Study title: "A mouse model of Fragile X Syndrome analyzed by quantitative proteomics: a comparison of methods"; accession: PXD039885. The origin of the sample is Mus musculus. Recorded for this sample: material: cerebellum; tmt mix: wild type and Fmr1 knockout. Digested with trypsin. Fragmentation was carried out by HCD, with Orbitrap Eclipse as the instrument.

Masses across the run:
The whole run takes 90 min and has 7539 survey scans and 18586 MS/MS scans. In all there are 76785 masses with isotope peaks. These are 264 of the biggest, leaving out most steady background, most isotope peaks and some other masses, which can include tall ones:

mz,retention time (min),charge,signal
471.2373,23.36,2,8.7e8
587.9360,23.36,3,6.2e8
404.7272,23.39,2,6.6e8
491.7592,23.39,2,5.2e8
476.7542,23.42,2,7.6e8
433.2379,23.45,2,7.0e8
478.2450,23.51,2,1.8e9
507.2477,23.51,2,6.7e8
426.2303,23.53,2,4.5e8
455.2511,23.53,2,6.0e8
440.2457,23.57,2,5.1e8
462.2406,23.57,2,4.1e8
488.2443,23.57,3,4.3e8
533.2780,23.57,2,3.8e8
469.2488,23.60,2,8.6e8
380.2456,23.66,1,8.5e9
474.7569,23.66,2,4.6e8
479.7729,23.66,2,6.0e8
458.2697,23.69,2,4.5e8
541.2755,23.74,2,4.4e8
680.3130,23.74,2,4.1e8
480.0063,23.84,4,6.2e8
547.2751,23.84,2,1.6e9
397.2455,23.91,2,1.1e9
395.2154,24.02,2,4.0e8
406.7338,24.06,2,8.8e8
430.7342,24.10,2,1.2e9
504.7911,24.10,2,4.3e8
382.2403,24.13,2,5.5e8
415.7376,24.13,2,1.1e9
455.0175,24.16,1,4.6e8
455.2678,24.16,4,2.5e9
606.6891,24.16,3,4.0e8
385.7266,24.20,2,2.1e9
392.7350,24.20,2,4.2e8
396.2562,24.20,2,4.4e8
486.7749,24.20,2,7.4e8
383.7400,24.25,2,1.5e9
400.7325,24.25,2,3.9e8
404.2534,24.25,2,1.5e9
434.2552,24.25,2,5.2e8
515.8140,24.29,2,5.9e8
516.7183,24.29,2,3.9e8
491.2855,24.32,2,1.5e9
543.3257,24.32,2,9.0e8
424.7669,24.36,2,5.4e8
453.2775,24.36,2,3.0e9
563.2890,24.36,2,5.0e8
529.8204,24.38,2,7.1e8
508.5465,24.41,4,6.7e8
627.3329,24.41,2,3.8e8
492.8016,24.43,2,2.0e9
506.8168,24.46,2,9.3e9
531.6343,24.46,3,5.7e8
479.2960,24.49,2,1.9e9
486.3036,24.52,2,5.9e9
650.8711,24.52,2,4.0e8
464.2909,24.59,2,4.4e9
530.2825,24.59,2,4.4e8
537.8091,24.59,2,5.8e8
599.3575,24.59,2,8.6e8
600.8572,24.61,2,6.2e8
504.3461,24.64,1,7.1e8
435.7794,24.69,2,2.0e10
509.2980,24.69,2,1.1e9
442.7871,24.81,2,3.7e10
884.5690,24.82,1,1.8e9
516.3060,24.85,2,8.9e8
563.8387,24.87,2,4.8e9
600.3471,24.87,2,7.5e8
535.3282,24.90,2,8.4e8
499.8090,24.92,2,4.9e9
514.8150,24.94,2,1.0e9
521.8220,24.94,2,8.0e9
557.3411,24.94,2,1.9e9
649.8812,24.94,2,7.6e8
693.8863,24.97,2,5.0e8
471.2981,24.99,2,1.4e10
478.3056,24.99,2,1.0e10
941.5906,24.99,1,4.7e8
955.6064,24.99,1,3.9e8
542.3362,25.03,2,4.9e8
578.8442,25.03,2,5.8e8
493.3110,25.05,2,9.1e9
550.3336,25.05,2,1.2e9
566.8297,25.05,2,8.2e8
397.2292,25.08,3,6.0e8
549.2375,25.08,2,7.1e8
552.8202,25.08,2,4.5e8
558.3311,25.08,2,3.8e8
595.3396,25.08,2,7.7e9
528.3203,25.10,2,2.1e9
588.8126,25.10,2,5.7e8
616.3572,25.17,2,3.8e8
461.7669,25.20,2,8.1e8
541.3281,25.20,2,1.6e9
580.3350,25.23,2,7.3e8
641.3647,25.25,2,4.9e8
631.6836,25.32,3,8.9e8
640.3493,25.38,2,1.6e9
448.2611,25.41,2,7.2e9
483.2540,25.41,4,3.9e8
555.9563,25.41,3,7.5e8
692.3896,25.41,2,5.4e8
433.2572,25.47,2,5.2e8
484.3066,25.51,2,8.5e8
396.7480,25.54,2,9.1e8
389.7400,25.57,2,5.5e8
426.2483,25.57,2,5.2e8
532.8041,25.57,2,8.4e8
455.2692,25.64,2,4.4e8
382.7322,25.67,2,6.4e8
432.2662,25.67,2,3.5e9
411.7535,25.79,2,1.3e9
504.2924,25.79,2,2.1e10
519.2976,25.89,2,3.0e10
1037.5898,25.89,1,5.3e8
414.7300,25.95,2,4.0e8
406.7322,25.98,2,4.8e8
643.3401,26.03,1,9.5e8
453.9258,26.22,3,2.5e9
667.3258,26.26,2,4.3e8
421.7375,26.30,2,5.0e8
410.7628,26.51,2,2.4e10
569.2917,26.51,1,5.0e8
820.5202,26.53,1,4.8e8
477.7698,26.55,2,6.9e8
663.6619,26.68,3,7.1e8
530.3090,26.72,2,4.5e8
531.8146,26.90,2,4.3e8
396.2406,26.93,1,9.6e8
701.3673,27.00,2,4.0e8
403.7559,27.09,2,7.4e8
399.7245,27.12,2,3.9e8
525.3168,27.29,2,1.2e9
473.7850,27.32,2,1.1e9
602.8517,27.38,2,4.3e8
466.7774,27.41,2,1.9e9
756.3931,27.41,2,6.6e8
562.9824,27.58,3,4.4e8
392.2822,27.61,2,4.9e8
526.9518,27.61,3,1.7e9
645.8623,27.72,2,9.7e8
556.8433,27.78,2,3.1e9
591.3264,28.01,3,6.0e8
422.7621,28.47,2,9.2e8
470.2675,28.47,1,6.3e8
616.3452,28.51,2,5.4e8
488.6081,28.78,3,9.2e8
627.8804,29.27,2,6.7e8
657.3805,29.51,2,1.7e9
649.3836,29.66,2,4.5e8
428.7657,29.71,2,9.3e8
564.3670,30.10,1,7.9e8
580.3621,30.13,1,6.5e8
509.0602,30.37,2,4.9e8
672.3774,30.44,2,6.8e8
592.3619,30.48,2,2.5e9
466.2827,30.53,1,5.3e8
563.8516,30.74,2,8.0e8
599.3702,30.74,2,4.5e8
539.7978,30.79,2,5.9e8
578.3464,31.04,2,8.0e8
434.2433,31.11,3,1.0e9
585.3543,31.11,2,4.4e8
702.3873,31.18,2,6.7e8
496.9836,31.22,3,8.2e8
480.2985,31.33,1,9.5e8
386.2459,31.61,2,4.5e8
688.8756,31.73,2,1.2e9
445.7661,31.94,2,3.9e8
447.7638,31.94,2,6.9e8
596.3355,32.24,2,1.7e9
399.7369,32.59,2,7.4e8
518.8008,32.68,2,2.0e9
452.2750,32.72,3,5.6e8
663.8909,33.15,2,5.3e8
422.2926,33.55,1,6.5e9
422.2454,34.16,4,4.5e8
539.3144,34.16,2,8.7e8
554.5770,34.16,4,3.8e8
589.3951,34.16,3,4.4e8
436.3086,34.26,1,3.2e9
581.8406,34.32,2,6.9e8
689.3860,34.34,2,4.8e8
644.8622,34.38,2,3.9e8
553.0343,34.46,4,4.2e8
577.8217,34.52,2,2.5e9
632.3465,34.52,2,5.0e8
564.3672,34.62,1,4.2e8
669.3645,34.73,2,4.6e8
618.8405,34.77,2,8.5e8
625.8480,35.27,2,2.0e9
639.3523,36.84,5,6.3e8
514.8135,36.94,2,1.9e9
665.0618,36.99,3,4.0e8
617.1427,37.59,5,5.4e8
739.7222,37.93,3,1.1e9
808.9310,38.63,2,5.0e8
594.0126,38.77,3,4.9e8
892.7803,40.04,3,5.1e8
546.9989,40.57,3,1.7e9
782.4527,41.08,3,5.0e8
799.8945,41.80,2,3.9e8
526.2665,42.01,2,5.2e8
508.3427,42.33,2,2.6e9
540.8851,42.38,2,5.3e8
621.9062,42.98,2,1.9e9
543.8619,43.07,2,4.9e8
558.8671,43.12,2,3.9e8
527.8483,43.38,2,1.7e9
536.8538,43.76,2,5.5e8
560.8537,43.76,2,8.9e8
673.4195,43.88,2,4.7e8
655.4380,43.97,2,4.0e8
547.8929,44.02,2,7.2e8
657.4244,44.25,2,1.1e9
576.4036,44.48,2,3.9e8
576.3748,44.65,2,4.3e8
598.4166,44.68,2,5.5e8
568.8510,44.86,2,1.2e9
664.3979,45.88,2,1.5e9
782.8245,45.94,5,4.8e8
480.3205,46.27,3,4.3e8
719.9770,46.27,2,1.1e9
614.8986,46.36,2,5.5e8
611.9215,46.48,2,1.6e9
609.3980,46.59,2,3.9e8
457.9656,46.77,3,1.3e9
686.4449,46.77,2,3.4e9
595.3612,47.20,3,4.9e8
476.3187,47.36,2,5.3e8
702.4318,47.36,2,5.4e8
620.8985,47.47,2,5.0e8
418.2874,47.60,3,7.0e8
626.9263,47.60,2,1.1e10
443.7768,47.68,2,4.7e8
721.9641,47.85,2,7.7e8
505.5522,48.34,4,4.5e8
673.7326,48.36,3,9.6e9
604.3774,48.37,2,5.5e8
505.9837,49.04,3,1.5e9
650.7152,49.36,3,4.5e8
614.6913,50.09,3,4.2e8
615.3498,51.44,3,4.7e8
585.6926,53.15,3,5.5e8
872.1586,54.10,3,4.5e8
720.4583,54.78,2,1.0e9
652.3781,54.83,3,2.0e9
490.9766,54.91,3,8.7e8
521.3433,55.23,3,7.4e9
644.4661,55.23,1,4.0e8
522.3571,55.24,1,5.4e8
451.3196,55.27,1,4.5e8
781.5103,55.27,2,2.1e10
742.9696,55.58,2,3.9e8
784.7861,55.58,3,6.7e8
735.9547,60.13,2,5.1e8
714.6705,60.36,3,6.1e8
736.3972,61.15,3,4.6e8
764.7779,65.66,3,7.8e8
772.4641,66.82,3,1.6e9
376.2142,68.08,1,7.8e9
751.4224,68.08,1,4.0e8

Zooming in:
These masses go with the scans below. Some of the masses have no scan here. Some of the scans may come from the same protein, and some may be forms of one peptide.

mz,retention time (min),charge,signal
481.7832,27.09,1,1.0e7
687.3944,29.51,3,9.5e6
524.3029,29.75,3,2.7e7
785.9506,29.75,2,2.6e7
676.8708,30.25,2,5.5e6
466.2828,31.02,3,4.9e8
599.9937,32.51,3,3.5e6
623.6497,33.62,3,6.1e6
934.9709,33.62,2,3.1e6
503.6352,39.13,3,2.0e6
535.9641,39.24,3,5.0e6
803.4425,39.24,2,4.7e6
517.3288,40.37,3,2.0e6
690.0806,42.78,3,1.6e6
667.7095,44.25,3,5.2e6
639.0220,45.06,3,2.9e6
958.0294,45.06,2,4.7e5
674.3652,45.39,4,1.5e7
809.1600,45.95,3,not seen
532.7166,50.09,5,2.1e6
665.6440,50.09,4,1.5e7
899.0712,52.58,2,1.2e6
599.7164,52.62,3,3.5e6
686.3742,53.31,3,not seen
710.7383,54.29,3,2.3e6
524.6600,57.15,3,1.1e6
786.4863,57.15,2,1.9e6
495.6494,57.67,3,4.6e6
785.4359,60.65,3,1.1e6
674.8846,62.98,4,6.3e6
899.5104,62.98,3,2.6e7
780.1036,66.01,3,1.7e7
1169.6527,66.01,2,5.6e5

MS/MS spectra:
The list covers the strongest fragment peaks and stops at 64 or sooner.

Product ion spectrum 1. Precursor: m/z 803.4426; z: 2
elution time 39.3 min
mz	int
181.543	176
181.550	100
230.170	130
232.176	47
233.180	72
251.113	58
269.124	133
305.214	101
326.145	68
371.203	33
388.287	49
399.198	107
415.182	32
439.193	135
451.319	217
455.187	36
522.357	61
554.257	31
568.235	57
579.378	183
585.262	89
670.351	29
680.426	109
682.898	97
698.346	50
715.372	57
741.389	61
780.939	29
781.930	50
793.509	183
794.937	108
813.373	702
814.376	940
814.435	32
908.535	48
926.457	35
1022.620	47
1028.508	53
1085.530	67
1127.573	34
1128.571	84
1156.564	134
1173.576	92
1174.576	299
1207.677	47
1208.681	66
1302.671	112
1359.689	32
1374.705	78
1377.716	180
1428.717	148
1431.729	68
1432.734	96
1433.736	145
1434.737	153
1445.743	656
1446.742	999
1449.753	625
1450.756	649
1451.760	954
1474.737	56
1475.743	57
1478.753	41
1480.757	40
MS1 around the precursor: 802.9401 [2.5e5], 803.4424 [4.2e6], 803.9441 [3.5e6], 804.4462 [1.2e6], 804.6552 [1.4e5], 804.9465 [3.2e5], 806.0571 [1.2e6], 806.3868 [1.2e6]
Suggested sequence: (ac)-AERGELDLTGAK(tmtpro)
Confidence: firm, 99%
Close rivals: none close
Assigned peaks:
ion	m/z
y1	451.319
y2	522.357
y3	579.378
y4	680.426
y5	793.509
y6	908.535
y9	1207.677
b3	399.198
b5	585.262
b6	698.346
b7	813.373
b8	926.457
b4-NH3	439.193
b5-NH3	568.235
a3	371.203
a6	670.351
GELD internal	415.182
tag ion	305.214
y9 M+1	1208.681

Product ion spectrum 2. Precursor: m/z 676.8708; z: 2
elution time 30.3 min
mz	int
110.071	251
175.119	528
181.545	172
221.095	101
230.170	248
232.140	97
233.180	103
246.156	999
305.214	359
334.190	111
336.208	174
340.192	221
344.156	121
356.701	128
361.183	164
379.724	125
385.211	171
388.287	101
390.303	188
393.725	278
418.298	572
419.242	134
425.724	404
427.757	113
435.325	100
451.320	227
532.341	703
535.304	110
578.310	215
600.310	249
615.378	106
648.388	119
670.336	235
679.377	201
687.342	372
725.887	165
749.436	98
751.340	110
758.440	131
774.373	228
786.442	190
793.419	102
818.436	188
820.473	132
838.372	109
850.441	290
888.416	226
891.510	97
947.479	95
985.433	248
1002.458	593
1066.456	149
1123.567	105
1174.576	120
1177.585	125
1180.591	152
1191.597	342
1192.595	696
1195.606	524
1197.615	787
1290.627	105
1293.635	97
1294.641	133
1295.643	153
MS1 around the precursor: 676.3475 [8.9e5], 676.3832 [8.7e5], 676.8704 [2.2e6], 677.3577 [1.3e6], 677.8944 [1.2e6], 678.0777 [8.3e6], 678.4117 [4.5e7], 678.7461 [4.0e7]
Suggested sequence: (tmtpro)-TELTAATGER
Confidence: good, 90%
Close rivals: none close
Assigned peaks:
ion	m/z
y1	175.119
y3	361.183
y8	818.436
y9	947.479
b2	535.304
b3	648.388
b4	749.436
b5	820.473
b6	891.510
y3-NH3	344.156
y7-H2O	687.342
tag ion	305.214

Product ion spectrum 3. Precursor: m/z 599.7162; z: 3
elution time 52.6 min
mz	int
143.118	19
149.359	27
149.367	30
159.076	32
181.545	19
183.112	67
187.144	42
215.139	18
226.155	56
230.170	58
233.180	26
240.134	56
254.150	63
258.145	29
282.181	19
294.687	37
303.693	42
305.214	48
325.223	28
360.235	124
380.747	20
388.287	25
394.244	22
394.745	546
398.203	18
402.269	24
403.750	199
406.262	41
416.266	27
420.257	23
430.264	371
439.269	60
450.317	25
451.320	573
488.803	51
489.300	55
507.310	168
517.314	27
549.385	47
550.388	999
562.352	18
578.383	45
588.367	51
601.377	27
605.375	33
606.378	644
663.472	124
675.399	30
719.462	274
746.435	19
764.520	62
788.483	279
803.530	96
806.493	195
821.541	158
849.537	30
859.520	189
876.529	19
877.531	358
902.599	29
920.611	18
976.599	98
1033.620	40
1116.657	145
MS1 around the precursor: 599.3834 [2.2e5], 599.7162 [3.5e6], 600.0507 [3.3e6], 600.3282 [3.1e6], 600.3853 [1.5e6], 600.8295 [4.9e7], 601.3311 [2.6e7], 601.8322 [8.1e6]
Suggested sequence: (tmtpro)-TTVISAVGTIVK(tmtpro)
Confidence: firm, 99%
Close rivals: none close
Assigned peaks:
ion	m/z
y1	451.320
y2	550.388
y3	663.472
y4	764.520
y5	821.541
y6	920.611
b1	406.262
b2	507.310
b3	606.378
b4	719.462
b5	806.493
b6	877.531
b7	976.599
b8	1033.620
y5-H2O	803.530
y5-H2O(2+)	402.269
y6-H2O	902.599
b2-H2O	489.300
b3-H2O	588.367
b5-H2O	788.483
b6-H2O	859.520
b9-H2O	1116.657
a3	578.383
a6	849.537
SA internal	159.076
TI-CO internal	187.144
TI internal	215.139
SAV-H2O internal	240.134
SAV internal	258.145
tag ion	305.214

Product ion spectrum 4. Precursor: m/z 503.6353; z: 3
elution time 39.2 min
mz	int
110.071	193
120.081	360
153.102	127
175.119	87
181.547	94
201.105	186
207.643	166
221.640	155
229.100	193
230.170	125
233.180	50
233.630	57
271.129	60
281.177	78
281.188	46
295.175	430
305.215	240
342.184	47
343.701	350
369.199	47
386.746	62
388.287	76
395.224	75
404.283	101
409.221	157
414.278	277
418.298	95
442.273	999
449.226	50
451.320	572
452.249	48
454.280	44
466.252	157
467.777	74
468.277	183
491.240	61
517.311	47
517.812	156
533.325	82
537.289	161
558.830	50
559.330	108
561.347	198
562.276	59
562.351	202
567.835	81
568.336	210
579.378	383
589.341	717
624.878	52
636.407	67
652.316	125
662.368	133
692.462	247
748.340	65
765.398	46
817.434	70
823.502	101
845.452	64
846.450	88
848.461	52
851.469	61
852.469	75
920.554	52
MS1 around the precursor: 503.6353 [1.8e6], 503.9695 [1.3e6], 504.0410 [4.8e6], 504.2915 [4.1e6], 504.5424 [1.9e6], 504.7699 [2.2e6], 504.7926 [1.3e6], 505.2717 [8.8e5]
Suggested sequence: (tmtpro)-HFPMLQK(tmtpro)
Confidence: firm, 99%
Close rivals: none close
Assigned peaks:
ion	m/z
y1	451.320
y2	579.378
y3	692.462
y4	823.502
y5	920.554
b1	442.273
b1(2+)	221.640
b2	589.341
b2(2+)	295.175
b3(2+)	343.701
b4	817.434
b4(2+)	409.221
y2-NH3	562.351
a1	414.278
a2	561.347
PM-CO internal	201.105
PM internal	229.100
PML internal	342.184
imm H	110.071
imm F	120.081
tag ion	305.215

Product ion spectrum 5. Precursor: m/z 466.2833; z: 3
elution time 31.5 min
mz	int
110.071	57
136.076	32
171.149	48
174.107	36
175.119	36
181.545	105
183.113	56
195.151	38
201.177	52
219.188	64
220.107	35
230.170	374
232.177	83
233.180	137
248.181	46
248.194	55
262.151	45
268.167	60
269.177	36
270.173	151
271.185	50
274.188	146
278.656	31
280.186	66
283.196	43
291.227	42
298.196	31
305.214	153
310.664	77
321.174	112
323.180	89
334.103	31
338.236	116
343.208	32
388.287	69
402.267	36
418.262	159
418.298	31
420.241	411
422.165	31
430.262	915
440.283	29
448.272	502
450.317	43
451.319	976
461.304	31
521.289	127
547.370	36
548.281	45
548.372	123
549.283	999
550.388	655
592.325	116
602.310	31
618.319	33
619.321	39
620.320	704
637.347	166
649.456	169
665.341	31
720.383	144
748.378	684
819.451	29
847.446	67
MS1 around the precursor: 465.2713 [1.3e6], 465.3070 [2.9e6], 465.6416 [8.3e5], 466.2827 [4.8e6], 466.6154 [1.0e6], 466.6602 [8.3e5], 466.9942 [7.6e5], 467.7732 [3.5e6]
Suggested sequence: (tmtpro)-DEAQVVK(tmtpro)
Confidence: firm, 98%
Close rivals: none close
Assigned peaks:
ion	m/z
y1	451.319
y2	550.388
y3	649.456
b1	420.241
b2	549.283
b3	620.320
b4	748.378
b5	847.446
b3-H2O	602.310
a2	521.289
a3	592.325
a4	720.383
a5	819.451
tag ion	305.214

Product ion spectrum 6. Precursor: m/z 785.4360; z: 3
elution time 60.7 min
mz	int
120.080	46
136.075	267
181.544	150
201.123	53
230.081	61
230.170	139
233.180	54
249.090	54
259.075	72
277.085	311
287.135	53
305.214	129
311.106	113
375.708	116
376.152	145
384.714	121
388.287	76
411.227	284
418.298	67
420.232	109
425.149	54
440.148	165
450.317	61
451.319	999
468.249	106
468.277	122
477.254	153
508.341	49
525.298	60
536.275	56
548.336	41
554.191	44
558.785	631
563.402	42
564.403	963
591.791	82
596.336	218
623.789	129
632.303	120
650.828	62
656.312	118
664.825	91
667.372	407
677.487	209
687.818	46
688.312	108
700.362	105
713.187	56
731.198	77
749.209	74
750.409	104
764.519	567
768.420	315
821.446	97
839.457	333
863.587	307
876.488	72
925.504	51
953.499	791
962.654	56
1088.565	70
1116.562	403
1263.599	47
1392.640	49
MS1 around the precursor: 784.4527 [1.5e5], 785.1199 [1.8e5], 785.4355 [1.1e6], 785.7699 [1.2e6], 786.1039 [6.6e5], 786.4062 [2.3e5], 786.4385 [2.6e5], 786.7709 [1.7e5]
Suggested sequence: (tmtpro)-YGAATANYM(ox)EVVSLLK(tmtpro)
Confidence: firm, 99%
Close rivals: none close
Assigned peaks:
ion	m/z
y1	451.319
y2	564.403
y3	677.487
y4	764.519
y5	863.587
y6	962.654
b1	468.277
b2	525.298
b3	596.336
b4	667.372
b5	768.420
b6	839.457
b7	953.499
b8	1116.562
b9	1263.599
b10	1392.640
b5-H2O	750.409
b6-H2O	821.446
a7	925.504
a8	1088.565
SL internal	201.123
M(ox)E-CO internal	249.090
M(ox)E-H2O internal	259.075
M(ox)E internal	277.085
TAN internal	287.135
YM(ox) internal	311.106
M(ox)EV internal	376.152
NYM(ox) internal	425.149
YM(ox)E internal	440.148
NYM(ox)E internal	554.191
imm Y	136.075
tag ion	305.214

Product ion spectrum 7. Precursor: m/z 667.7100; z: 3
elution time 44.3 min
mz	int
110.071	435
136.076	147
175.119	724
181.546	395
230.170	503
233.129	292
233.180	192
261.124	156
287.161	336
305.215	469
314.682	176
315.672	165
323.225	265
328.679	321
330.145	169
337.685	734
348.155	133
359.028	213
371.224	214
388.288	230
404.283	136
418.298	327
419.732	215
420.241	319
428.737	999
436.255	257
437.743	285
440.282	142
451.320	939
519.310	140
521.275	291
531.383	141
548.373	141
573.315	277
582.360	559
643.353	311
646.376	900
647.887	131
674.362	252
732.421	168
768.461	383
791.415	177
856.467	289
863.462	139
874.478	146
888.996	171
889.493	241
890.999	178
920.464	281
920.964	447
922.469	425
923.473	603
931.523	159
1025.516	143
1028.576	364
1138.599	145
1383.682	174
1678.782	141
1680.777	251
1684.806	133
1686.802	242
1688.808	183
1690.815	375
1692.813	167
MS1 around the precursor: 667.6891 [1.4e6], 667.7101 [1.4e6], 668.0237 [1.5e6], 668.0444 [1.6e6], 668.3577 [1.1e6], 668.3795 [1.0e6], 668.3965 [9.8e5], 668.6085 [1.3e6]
Suggested sequence: (tmtpro)-MHTISVPYSVMK(tmtpro)
Confidence: firm, 99%
Close rivals: none close
Assigned peaks:
ion	m/z
y1	451.320
y2	582.360
y4	768.461
y5	931.523
y6	1028.576
b1	436.255
b2	573.315
b2(2+)	287.161
b3	674.362
b3(2+)	337.685
b5	874.478
b5(2+)	437.743
b3-H2O(2+)	328.679
b5-H2O	856.467
b5-H2O(2+)	428.737
PY-CO internal	233.129
PY internal	261.124
PYS-H2O internal	330.145
PYS internal	348.155
imm H	110.071
imm Y	136.076
tag ion	305.215

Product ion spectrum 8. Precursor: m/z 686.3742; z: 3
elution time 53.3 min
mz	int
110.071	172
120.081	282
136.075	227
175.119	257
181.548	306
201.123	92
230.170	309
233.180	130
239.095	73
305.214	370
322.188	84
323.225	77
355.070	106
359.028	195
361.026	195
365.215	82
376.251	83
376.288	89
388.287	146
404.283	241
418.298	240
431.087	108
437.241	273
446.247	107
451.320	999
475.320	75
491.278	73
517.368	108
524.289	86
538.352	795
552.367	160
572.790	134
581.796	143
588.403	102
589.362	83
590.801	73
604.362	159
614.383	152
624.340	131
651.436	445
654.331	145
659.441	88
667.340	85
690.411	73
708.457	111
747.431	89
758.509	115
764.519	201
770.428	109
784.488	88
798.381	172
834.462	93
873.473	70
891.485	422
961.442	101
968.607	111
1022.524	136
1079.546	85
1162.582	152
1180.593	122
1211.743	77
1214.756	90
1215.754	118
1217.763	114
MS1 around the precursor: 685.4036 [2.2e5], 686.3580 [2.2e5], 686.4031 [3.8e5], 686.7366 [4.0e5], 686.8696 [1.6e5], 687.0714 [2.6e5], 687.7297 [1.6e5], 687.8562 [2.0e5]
Suggested sequence: (tmtpro)-TGGM(ox)MYFGLAGVTK(tmtpro)
Confidence: good, 95%
Close rivals: none close
Assigned peaks:
ion	m/z
y1	451.320
y2	552.367
y3	651.436
y4	708.457
b4	667.340
b5	798.381
b6	961.442
imm F	120.081
imm Y	136.075
tag ion	305.214

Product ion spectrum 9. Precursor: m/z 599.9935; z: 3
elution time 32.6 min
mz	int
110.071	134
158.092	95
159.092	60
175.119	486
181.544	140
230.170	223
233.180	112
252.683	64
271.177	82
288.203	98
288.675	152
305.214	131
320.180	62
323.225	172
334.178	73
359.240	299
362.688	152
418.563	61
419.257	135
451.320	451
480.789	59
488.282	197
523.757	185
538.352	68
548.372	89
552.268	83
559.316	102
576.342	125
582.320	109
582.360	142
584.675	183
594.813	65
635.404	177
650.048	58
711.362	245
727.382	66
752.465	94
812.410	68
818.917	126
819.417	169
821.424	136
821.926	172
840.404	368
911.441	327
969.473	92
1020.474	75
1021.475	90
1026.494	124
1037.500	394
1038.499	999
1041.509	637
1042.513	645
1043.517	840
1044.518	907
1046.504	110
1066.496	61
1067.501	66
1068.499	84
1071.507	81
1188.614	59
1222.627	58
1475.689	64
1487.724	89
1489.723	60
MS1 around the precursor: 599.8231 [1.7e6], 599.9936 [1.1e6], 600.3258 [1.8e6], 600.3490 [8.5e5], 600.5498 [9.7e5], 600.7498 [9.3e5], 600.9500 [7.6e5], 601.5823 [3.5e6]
Suggested sequence: (tmtpro)-RDPEEDGLMK(tmtpro)
Confidence: good, 90%
Close rivals: none close
Assigned peaks:
ion	m/z
y1	451.320
y2	582.360
y4	752.465
y8	1222.627
b2	576.342
b2(2+)	288.675
b6	1046.504
b6(2+)	523.757
b7(2+)	552.268
b2-NH3	559.316
tag ion	305.214

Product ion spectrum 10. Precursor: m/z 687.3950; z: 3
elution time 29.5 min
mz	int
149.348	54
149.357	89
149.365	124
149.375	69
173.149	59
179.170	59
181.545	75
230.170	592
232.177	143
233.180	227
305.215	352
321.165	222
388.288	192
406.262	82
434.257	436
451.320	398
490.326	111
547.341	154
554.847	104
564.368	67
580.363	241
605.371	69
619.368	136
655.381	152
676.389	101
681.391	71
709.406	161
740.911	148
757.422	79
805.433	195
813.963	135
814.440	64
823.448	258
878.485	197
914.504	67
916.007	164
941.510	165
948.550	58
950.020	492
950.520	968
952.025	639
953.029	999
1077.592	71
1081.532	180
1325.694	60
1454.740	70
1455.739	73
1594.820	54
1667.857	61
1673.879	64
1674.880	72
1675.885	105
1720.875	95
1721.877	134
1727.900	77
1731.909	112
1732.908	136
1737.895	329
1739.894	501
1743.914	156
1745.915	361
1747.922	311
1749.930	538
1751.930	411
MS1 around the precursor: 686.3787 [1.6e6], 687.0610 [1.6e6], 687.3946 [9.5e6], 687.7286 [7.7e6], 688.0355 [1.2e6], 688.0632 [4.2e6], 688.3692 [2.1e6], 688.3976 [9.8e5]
Suggested sequence: (tmtpro)-ELK(tmtpro)EENEEK(tmtpro)
Confidence: firm, 99%
Close rivals: none close
Assigned peaks:
ion	m/z
y1	451.320
y2	580.363
y3	709.406
y4	823.448
y6	1081.532
y7(2+)	757.422
y8(2+)	813.963
b1	434.257
b2	547.341
b3(2+)	490.326
b4(2+)	554.847
b5(2+)	619.368
b6(2+)	676.389
b7(2+)	740.911
b8(2+)	805.433
a1	406.262
p-H2O(3+)	681.391
tag ion	305.215

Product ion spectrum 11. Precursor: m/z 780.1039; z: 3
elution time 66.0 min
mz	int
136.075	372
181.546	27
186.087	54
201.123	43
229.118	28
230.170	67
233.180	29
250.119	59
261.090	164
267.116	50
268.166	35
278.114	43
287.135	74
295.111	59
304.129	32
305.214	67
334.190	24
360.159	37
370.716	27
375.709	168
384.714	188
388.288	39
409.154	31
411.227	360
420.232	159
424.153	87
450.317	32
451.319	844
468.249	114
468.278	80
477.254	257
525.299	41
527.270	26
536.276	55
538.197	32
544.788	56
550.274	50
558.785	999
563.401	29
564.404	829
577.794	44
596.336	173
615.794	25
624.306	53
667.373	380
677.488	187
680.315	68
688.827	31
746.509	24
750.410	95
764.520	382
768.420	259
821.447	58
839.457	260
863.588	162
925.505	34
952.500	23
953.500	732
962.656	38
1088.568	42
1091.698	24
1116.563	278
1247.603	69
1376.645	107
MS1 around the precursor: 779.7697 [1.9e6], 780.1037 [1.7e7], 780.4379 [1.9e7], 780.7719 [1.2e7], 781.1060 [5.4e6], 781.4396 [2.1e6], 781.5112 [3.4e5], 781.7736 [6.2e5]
Against scan 6, the neutral mass is about 16.00 Da lighter. The peaks in common include that scan's b7, b8, y1, y2, y3, y4, y5 and y6. Shifted by that mass: that scan's b9 to 1247.603, b10 to 1376.645.
Suggested sequence: (tmtpro)-YGAATANYMEVVSLLK(tmtpro)
Confidence: firm, 99%
Close rivals: none close
Assigned peaks:
ion	m/z
y1	451.319
y2	564.404
y3	677.488
y4	764.520
y5	863.588
y6	962.656
y7	1091.698
b1	468.278
b2	525.299
b3	596.336
b4	667.373
b5	768.420
b6	839.457
b7	953.500
b8	1116.563
b9	1247.603
b10	1376.645
y4-H2O	746.509
b5-H2O	750.410
b6-H2O	821.447
a7	925.505
a8	1088.568
AN internal	186.087
SL internal	201.123
EV internal	229.118
NY-CO internal	250.119
ME internal	261.090
YM-CO internal	267.116
NY internal	278.114
TAN internal	287.135
YM internal	295.111
MEV internal	360.159
NYM internal	409.154
YME internal	424.153
NYME internal	538.197
imm Y	136.075
tag ion	305.214

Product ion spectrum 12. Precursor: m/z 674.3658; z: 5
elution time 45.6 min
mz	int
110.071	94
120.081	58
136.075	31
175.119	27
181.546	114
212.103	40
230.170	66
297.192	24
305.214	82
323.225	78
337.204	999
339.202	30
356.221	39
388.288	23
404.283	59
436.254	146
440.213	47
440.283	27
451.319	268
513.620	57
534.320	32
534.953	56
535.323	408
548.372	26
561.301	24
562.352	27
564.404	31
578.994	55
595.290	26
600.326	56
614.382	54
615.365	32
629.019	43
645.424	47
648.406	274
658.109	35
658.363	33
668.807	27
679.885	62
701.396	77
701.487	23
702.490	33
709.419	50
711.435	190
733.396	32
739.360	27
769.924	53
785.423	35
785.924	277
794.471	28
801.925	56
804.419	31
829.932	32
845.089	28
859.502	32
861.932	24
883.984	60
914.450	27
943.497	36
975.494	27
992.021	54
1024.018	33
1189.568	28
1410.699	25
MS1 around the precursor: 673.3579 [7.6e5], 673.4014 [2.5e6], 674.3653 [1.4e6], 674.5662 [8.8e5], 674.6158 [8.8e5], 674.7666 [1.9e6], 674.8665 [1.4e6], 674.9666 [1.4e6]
Suggested sequence: not identified

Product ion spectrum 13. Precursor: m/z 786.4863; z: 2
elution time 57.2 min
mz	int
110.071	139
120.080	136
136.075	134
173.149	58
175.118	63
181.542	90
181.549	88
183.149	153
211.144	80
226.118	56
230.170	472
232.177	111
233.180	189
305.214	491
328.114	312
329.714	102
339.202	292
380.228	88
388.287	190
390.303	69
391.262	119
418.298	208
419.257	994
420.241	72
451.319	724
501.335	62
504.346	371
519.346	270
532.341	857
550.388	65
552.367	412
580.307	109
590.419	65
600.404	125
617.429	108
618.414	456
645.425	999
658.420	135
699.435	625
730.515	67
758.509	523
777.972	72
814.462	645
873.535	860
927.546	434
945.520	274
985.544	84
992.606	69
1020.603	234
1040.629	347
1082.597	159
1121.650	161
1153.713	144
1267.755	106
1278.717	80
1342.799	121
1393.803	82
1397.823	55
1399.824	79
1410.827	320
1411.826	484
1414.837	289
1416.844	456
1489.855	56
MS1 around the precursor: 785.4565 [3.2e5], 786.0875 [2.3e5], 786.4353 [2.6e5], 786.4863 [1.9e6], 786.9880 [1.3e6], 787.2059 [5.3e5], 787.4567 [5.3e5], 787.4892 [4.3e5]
Suggested sequence: (tmtpro)-NILIDFTK(tmtpro)
Confidence: firm, 99%
Close rivals: none close
Assigned peaks:
ion	m/z
y1	451.319
y2	552.367
y3	699.435
y4	814.462
y5	927.546
y6	1040.629
y7	1153.713
b1	419.257
b2	532.341
b3	645.425
b4	758.509
b5	873.535
b6	1020.603
b7	1121.650
a1	391.262
a2	504.346
a3	617.429
a4	730.515
a6	992.606
p-NH3(2+)	777.972
imm F	120.080
tag ion	305.214

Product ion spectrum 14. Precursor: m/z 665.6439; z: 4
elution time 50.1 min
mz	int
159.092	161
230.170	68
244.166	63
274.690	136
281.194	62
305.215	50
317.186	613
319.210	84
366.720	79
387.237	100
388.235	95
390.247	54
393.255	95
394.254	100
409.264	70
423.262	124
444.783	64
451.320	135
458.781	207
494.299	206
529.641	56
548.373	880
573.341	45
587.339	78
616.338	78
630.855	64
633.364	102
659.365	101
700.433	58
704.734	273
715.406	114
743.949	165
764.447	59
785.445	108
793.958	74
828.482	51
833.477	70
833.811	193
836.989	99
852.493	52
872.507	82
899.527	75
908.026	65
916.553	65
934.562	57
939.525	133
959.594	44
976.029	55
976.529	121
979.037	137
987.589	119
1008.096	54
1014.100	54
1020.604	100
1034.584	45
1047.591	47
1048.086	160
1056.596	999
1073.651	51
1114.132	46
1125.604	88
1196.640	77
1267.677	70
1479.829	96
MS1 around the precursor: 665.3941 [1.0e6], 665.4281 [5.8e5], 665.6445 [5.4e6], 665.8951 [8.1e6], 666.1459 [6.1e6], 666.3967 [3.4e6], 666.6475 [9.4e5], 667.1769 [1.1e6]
Suggested sequence: (tmtpro)-RGDVLAAWSGIRPLVTDPK(tmtpro)
Confidence: firm, 99%
Close rivals: none close
Assigned peaks:
ion	m/z
y1	451.320
y2	548.373
y2(2+)	274.690
y4	764.447
y7	1073.651
y10(2+)	700.433
y11(2+)	743.949
y12(2+)	836.989
y13(2+)	872.507
y14(2+)	908.026
y16(2+)	1014.100
b3	633.364
b3(2+)	317.186
b4(2+)	366.720
b5(2+)	423.262
b6	916.553
b6(2+)	458.781
b7	987.589
b7(2+)	494.299
b8(2+)	587.339
b9(2+)	630.855
b10(2+)	659.365
b12(2+)	793.958
b12(3+)	529.641
b17(2+)	1056.596
b17(3+)	704.734
b3-NH3	616.338
b4-NH3	715.406
b5-NH3	828.482
b6-NH3	899.527
b12-NH3(2+)	785.445
b13-H2O(2+)	833.477
b17-H2O(2+)	1047.591
b17-NH3(2+)	1048.086
a7	959.594
imm W	159.092
tag ion	305.215

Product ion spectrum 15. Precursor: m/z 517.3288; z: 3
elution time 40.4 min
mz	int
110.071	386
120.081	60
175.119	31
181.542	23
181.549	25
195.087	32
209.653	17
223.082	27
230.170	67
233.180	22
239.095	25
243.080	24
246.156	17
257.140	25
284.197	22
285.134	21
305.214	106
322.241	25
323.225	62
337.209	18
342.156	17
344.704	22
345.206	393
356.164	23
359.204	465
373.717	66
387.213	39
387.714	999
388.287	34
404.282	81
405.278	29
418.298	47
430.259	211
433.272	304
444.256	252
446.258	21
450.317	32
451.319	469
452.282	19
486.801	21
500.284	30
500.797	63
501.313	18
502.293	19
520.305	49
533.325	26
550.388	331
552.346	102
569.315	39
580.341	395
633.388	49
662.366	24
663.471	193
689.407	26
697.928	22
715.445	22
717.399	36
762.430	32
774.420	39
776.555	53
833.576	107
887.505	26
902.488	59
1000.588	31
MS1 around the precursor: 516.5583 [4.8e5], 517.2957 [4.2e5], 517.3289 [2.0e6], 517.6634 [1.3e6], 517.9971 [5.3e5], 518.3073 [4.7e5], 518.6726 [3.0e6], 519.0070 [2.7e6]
Suggested sequence: (tmtpro)-QFHGLLVK(tmtpro)
Confidence: firm, 99%
Close rivals: none close
Assigned peaks:
ion	m/z
y1	451.319
y2	550.388
y3	663.471
y4	776.555
y5	833.576
b1	433.272
b2	580.341
b3	717.399
b3(2+)	359.204
b4	774.420
b4(2+)	387.714
b5	887.505
b5(2+)	444.256
b6	1000.588
b6(2+)	500.797
a1	405.278
a2	552.346
a3	689.407
HG internal	195.087
FH-CO internal	257.140
GLL internal	284.197
FH internal	285.134
FHG internal	342.156
imm H	110.071
imm F	120.081
tag ion	305.214

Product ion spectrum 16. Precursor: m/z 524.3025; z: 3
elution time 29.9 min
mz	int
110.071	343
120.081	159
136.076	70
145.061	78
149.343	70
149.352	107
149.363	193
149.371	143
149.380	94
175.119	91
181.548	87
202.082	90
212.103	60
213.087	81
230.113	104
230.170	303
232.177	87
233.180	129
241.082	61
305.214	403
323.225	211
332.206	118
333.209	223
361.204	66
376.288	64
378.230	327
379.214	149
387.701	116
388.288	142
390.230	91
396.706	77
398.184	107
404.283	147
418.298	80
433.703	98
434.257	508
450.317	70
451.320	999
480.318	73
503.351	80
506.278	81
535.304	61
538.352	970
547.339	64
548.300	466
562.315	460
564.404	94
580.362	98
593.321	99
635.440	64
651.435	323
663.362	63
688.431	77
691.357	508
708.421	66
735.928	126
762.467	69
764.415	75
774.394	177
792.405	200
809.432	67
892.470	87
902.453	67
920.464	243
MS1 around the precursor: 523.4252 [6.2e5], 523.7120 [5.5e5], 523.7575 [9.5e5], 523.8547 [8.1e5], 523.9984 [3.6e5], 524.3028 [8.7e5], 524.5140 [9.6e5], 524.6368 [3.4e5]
Suggested sequence: (tmtpro)-EQETQISK(tmtpro)
Confidence: firm, 99%
Close rivals: none close
Assigned peaks:
ion	m/z
y1	451.320
y2	538.352
y3	651.435
b1	434.257
b2	562.315
b3	691.357
b4	792.405
b5	920.464
y4-NH3	762.467
b4-H2O	774.394
b5-H2O	902.453
a3	663.362
a4	764.415
a5	892.470
TQ-H2O internal	212.103
TQ internal	230.113
tag ion	305.214

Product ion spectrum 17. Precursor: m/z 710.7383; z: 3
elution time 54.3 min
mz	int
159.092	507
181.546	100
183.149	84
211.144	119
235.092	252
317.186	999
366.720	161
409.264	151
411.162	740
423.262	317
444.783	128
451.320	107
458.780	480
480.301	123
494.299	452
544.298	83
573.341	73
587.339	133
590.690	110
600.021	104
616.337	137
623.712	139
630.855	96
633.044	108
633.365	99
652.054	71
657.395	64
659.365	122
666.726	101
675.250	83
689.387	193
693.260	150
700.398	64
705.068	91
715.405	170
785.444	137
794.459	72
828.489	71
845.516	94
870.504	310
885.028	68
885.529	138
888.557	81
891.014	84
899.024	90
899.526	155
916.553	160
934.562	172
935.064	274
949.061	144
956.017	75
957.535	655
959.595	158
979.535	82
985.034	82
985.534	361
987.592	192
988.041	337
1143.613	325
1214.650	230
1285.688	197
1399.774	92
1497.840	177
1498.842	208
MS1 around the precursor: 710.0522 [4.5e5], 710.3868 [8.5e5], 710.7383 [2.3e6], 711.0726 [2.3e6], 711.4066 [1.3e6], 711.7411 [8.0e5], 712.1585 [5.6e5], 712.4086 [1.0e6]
Compared with scan 14, this peptide measures about 529.35 Da lighter. The peaks in common include scan 14's b5(2+), b6, b6(2+), b7, b7(2+), b8(2+), b9(2+) and b10(2+). Shifted by that mass: scan 14's y4 to 235.092 (y2 here), y7 to 544.298 (y5 here).
Suggested sequence: (tmtpro)-RGDVLAAWSGIRPLVTD
Confidence: firm, 99%
Close rivals: none close
Assigned peaks:
ion	m/z
y2	235.092
y5	544.298
y6	700.398
y8	870.504
y9	957.535
y10	1143.613
y11	1214.650
y12	1285.688
y14	1497.840
b3	633.365
b3(2+)	317.186
b4(2+)	366.720
b5	845.516
b5(2+)	423.262
b6	916.553
b6(2+)	458.780
b7	987.592
b7(2+)	494.299
b8(2+)	587.339
b9(2+)	630.855
b10(2+)	659.365
b14(2+)	899.024
b3-NH3	616.337
b4-NH3	715.405
b5-NH3	828.489
b6-NH3	899.526
b12-NH3(2+)	785.444
a6	888.557
a7	959.595
p-NH3(3+)	705.068
PL-CO internal	183.149
PL internal	211.144
imm W	159.092
y14 M+1	1498.842

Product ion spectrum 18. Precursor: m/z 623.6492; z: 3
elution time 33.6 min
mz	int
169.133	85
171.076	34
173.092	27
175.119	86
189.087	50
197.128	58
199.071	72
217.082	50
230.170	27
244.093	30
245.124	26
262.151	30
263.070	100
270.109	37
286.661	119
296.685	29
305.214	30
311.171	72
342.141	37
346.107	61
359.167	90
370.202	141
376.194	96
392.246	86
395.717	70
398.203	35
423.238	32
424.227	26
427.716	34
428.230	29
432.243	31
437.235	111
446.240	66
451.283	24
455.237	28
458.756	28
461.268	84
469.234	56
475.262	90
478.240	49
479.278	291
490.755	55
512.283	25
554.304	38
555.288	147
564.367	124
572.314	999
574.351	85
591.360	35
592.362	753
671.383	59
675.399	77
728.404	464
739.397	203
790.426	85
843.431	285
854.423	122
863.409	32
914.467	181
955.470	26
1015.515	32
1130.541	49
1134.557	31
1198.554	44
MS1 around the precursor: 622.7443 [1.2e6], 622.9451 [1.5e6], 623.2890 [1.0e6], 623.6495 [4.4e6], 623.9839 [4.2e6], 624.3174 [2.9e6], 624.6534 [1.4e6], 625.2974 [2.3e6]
Suggested sequence: (tmtpro)-SSLM(ox)DTADGVPVNSR
Confidence: firm, 99%
Close rivals: none close
Assigned peaks:
ion	m/z
y1	175.119
y2	262.151
y3	376.194
y4	475.262
y5	572.314
y5(2+)	286.661
y6	671.383
y7	728.404
y8	843.431
y9	914.467
y10	1015.515
y11	1130.541
b1	392.246
b2	479.278
b3	592.362
b4	739.397
b5	854.423
b6	955.470
b9	1198.554
y2-NH3	245.124
y3-NH3	359.167
y5-H2O	554.304
y5-NH3	555.288
b2-H2O	461.268
b3-H2O	574.351
b4-CH4SO	675.399
b5-CH4SO	790.426
b9-CH4SO	1134.557
a2	451.283
a3	564.367
VP-CO internal	169.133
TA internal	173.092
DT-CO internal	189.087
VP internal	197.128
DT-H2O internal	199.071
DT internal	217.082
ADG internal	244.093
M(ox)D internal	263.070
PVN internal	311.171
PVNS internal	398.203
tag ion	305.214

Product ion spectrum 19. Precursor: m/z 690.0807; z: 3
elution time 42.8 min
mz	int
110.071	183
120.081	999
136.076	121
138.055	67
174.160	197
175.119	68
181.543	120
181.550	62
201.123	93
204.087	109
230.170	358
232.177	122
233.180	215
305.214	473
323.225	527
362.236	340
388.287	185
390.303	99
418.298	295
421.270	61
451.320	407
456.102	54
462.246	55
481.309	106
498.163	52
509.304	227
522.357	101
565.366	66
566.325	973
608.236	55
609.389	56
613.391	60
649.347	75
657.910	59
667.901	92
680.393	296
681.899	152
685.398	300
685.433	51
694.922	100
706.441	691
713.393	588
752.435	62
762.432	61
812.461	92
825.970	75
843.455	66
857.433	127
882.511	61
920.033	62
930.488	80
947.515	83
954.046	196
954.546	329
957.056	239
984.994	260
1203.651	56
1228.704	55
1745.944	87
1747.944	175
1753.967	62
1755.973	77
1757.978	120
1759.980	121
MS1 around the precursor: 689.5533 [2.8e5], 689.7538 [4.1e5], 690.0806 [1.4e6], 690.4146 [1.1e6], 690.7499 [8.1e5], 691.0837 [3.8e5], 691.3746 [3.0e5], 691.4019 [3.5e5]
Suggested sequence: (tmtpro)-LFDYSK(tmtpro)PSAK(tmtpro)
Confidence: firm, 99%
Close rivals: none close
Assigned peaks:
ion	m/z
y1	451.320
y2	522.357
y3	609.389
y4	706.441
y6(2+)	613.391
y7(2+)	694.922
y8(2+)	752.435
y9(2+)	825.970
b1	418.298
b2	565.366
b3	680.393
b4	843.455
b5	930.488
b6(2+)	681.899
a1	390.303
imm F	120.081
imm Y	136.076
tag ion	305.214

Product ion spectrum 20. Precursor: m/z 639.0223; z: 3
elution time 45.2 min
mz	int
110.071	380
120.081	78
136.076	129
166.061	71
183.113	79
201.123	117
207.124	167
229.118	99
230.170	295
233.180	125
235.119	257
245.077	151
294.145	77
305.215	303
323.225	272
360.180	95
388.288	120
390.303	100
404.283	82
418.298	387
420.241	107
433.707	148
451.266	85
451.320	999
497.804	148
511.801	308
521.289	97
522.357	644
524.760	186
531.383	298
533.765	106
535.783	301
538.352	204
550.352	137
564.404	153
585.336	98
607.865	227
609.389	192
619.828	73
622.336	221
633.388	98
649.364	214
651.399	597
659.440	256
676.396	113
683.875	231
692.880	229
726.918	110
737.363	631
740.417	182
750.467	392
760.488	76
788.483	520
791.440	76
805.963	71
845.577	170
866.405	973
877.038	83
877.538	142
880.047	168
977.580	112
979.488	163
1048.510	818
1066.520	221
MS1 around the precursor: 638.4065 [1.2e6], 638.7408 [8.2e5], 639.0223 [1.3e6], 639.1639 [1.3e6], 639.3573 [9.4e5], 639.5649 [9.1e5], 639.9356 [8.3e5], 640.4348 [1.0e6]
Suggested sequence: (tmtpro)-DTTDELSVVEAK(tmtpro)
Confidence: firm, 99%
Close rivals: none close
Assigned peaks:
ion	m/z
y1	451.320
y2	522.357
y3	651.399
y4	750.467
b1	420.241
b2	521.289
b3	622.336
b4	737.363
b5	866.405
b6	979.488
b7	1066.520
y3-H2O	633.388
b7-H2O	1048.510
LS-H2O internal	183.113
LS internal	201.123
VE internal	229.118
DE internal	245.077
tag ion	305.215

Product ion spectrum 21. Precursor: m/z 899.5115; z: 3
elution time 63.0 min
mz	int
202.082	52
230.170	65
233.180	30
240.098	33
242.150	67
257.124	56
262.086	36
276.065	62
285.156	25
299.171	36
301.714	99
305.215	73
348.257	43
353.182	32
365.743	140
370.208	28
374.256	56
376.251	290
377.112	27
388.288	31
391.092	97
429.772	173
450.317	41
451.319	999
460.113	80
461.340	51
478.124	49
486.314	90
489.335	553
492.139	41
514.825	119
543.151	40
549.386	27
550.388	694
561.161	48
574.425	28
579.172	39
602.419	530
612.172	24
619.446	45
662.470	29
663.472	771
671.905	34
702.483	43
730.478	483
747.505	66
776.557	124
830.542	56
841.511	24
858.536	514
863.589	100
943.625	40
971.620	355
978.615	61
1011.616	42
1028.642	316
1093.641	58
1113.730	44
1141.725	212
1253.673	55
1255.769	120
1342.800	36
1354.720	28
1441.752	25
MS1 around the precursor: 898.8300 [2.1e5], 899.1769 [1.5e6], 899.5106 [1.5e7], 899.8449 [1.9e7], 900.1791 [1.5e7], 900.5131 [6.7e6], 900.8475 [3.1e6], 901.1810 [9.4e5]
Suggested sequence: (tmtpro)-AILQQLGLNSTC(cam)DDSILVK(tmtpro)
Confidence: firm, 99%
Close rivals: none close
Assigned peaks:
ion	m/z
y1	451.319
y2	550.388
y3	663.472
y4	776.557
y5	863.589
y6	978.615
y7	1093.641
y8	1253.673
y9	1354.720
y10	1441.752
b1	376.251
b2	489.335
b3	602.419
b4	730.478
b5	858.536
b6	971.620
b7	1028.642
b8	1141.725
b9	1255.769
b10	1342.800
b5-NH3	841.511
b7-NH3	1011.616
a1	348.257
a2	461.340
a3	574.425
a4	702.483
a5	830.542
a6	943.625
a8	1113.730
NS internal	202.082
LQ internal	242.150
QQ internal	257.124
TC(cam) internal	262.086
C(cam)D internal	276.065
GLN internal	285.156
QLG internal	299.171
LQQ internal	370.208
TC(cam)D internal	377.112
C(cam)DD internal	391.092
C(cam)DDS internal	478.124
TC(cam)DD internal	492.139
tag ion	305.215

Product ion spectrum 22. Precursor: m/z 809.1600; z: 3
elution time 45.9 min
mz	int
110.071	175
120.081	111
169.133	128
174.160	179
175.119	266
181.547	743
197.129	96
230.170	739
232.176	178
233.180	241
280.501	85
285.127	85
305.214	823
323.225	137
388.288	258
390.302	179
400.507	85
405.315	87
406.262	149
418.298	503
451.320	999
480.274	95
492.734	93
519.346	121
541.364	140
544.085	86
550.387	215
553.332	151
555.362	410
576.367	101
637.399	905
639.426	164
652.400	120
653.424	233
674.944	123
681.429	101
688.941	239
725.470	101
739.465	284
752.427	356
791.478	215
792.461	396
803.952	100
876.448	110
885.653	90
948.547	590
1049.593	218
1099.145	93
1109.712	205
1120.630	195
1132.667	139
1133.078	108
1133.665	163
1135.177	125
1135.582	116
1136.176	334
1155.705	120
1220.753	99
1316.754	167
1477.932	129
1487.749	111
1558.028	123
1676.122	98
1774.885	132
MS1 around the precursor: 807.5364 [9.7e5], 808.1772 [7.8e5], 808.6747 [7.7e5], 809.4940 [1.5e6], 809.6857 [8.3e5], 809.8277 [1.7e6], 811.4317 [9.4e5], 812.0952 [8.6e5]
Suggested sequence: (tmtpro)-LTGTK(tmtpro)PVATPVDWK(tmtpro)
Confidence: firm, 99%
Close rivals: none close
Assigned peaks:
ion	m/z
y1	451.320
y2	637.399
y3	752.427
y5	948.547
y6	1049.593
y7	1120.630
y9	1316.754
b1	418.298
b2	519.346
b3	576.367
b5	1109.712
b5(2+)	555.362
b7(2+)	653.424
b8(2+)	688.941
b9	1477.932
b9(2+)	739.465
a1	390.302
PV-CO internal	169.133
PV internal	197.129
tag ion	305.214

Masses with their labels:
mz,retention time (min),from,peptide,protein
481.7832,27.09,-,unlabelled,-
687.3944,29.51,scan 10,(tmtpro)-ELK(tmtpro)EENEEK(tmtpro),Rock2
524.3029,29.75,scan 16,(tmtpro)-EQETQISK(tmtpro),Gjc3
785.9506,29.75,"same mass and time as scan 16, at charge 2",(tmtpro)-EQETQISK(tmtpro),Gjc3
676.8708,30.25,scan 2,(tmtpro)-TELTAATGER,Dip2b
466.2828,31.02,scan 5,(tmtpro)-DEAQVVK(tmtpro),Abca2
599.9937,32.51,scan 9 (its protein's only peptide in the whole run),(tmtpro)-RDPEEDGLMK(tmtpro),Stag2 (rests on one peptide)
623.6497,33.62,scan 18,(tmtpro)-SSLM(ox)DTADGVPVNSR,Dip2b
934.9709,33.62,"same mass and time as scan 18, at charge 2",(tmtpro)-SSLM(ox)DTADGVPVNSR,Dip2b
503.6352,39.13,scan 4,(tmtpro)-HFPMLQK(tmtpro),Gpd2
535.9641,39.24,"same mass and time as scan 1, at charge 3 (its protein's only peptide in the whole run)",(ac)-AERGELDLTGAK(tmtpro),Gtf2f2 (rests on one peptide)
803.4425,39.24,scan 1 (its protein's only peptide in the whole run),(ac)-AERGELDLTGAK(tmtpro),Gtf2f2 (rests on one peptide)
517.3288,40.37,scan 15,(tmtpro)-QFHGLLVK(tmtpro),Abca2
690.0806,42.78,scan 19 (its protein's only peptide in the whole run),(tmtpro)-LFDYSK(tmtpro)PSAK(tmtpro),Cstf1 (rests on one peptide)
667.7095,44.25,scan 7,(tmtpro)-MHTISVPYSVMK(tmtpro),Dip2b
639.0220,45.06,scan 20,(tmtpro)-DTTDELSVVEAK(tmtpro),Gjc3
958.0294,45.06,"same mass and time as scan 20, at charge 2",(tmtpro)-DTTDELSVVEAK(tmtpro),Gjc3
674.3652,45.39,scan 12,unlabelled,-
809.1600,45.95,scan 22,(tmtpro)-LTGTK(tmtpro)PVATPVDWK(tmtpro),Prdx6
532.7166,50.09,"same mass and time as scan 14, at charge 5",(tmtpro)-RGDVLAAWSGIRPLVTDPK(tmtpro),Gpd2
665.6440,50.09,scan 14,(tmtpro)-RGDVLAAWSGIRPLVTDPK(tmtpro),Gpd2
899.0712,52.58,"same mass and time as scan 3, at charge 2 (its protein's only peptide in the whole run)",(tmtpro)-TTVISAVGTIVK(tmtpro),Sap30bp (rests on one peptide)
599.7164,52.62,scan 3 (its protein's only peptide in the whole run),(tmtpro)-TTVISAVGTIVK(tmtpro),Sap30bp (rests on one peptide)
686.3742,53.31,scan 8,(tmtpro)-TGGM(ox)MYFGLAGVTK(tmtpro),Dip2b
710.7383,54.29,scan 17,(tmtpro)-RGDVLAAWSGIRPLVTD,Gpd2
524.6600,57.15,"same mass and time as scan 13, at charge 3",(tmtpro)-NILIDFTK(tmtpro),Hk1 (or a close relative)
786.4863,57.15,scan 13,(tmtpro)-NILIDFTK(tmtpro),Hk1 (or a close relative)
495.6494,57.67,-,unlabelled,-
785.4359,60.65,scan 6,(tmtpro)-YGAATANYM(ox)EVVSLLK(tmtpro),Gpd2
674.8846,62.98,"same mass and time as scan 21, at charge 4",(tmtpro)-AILQQLGLNSTC(cam)DDSILVK(tmtpro),Hk1
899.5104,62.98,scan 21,(tmtpro)-AILQQLGLNSTC(cam)DDSILVK(tmtpro),Hk1
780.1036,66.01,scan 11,(tmtpro)-YGAATANYMEVVSLLK(tmtpro),Gpd2
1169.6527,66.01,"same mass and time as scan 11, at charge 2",(tmtpro)-YGAATANYMEVVSLLK(tmtpro),Gpd2

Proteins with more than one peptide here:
- Scans 2, 7, 8 and 18: 4 peptides of Disco-interacting protein 2 homolog B (Dip2b, Q3UH60). These scans cover residues 255-269, 577-588, 756-769 and 1442-1451 of its 1574 residues.
- Scans 4, 6, 11, 14 and 17: 4 peptides of Glycerol-3-phosphate dehydrogenase, mitochondrial (Gpd2, Q64521). These scans cover residues 203-209, 239-254 and 391-409 of its 727 residues.
- Scans 5 and 15: 2 peptides of ATP-binding cassette sub-family A member 2 (Abca2, P41234). These scans cover residues 1438-1445 and 2162-2168 of its 2434 residues.
- Scans 13 and 21: 2 peptides of Hexokinase-1 (Hk1, P17710). These scans cover residues 812-819 and 858-876 of its 974 residues. 1 of the peptides could also come from a close relative.
- Scans 16 and 20: 2 peptides of Gap junction gamma-3 protein (Gjc3, Q921C1). These scans cover residues 123-130 and 255-266 of its 269 residues.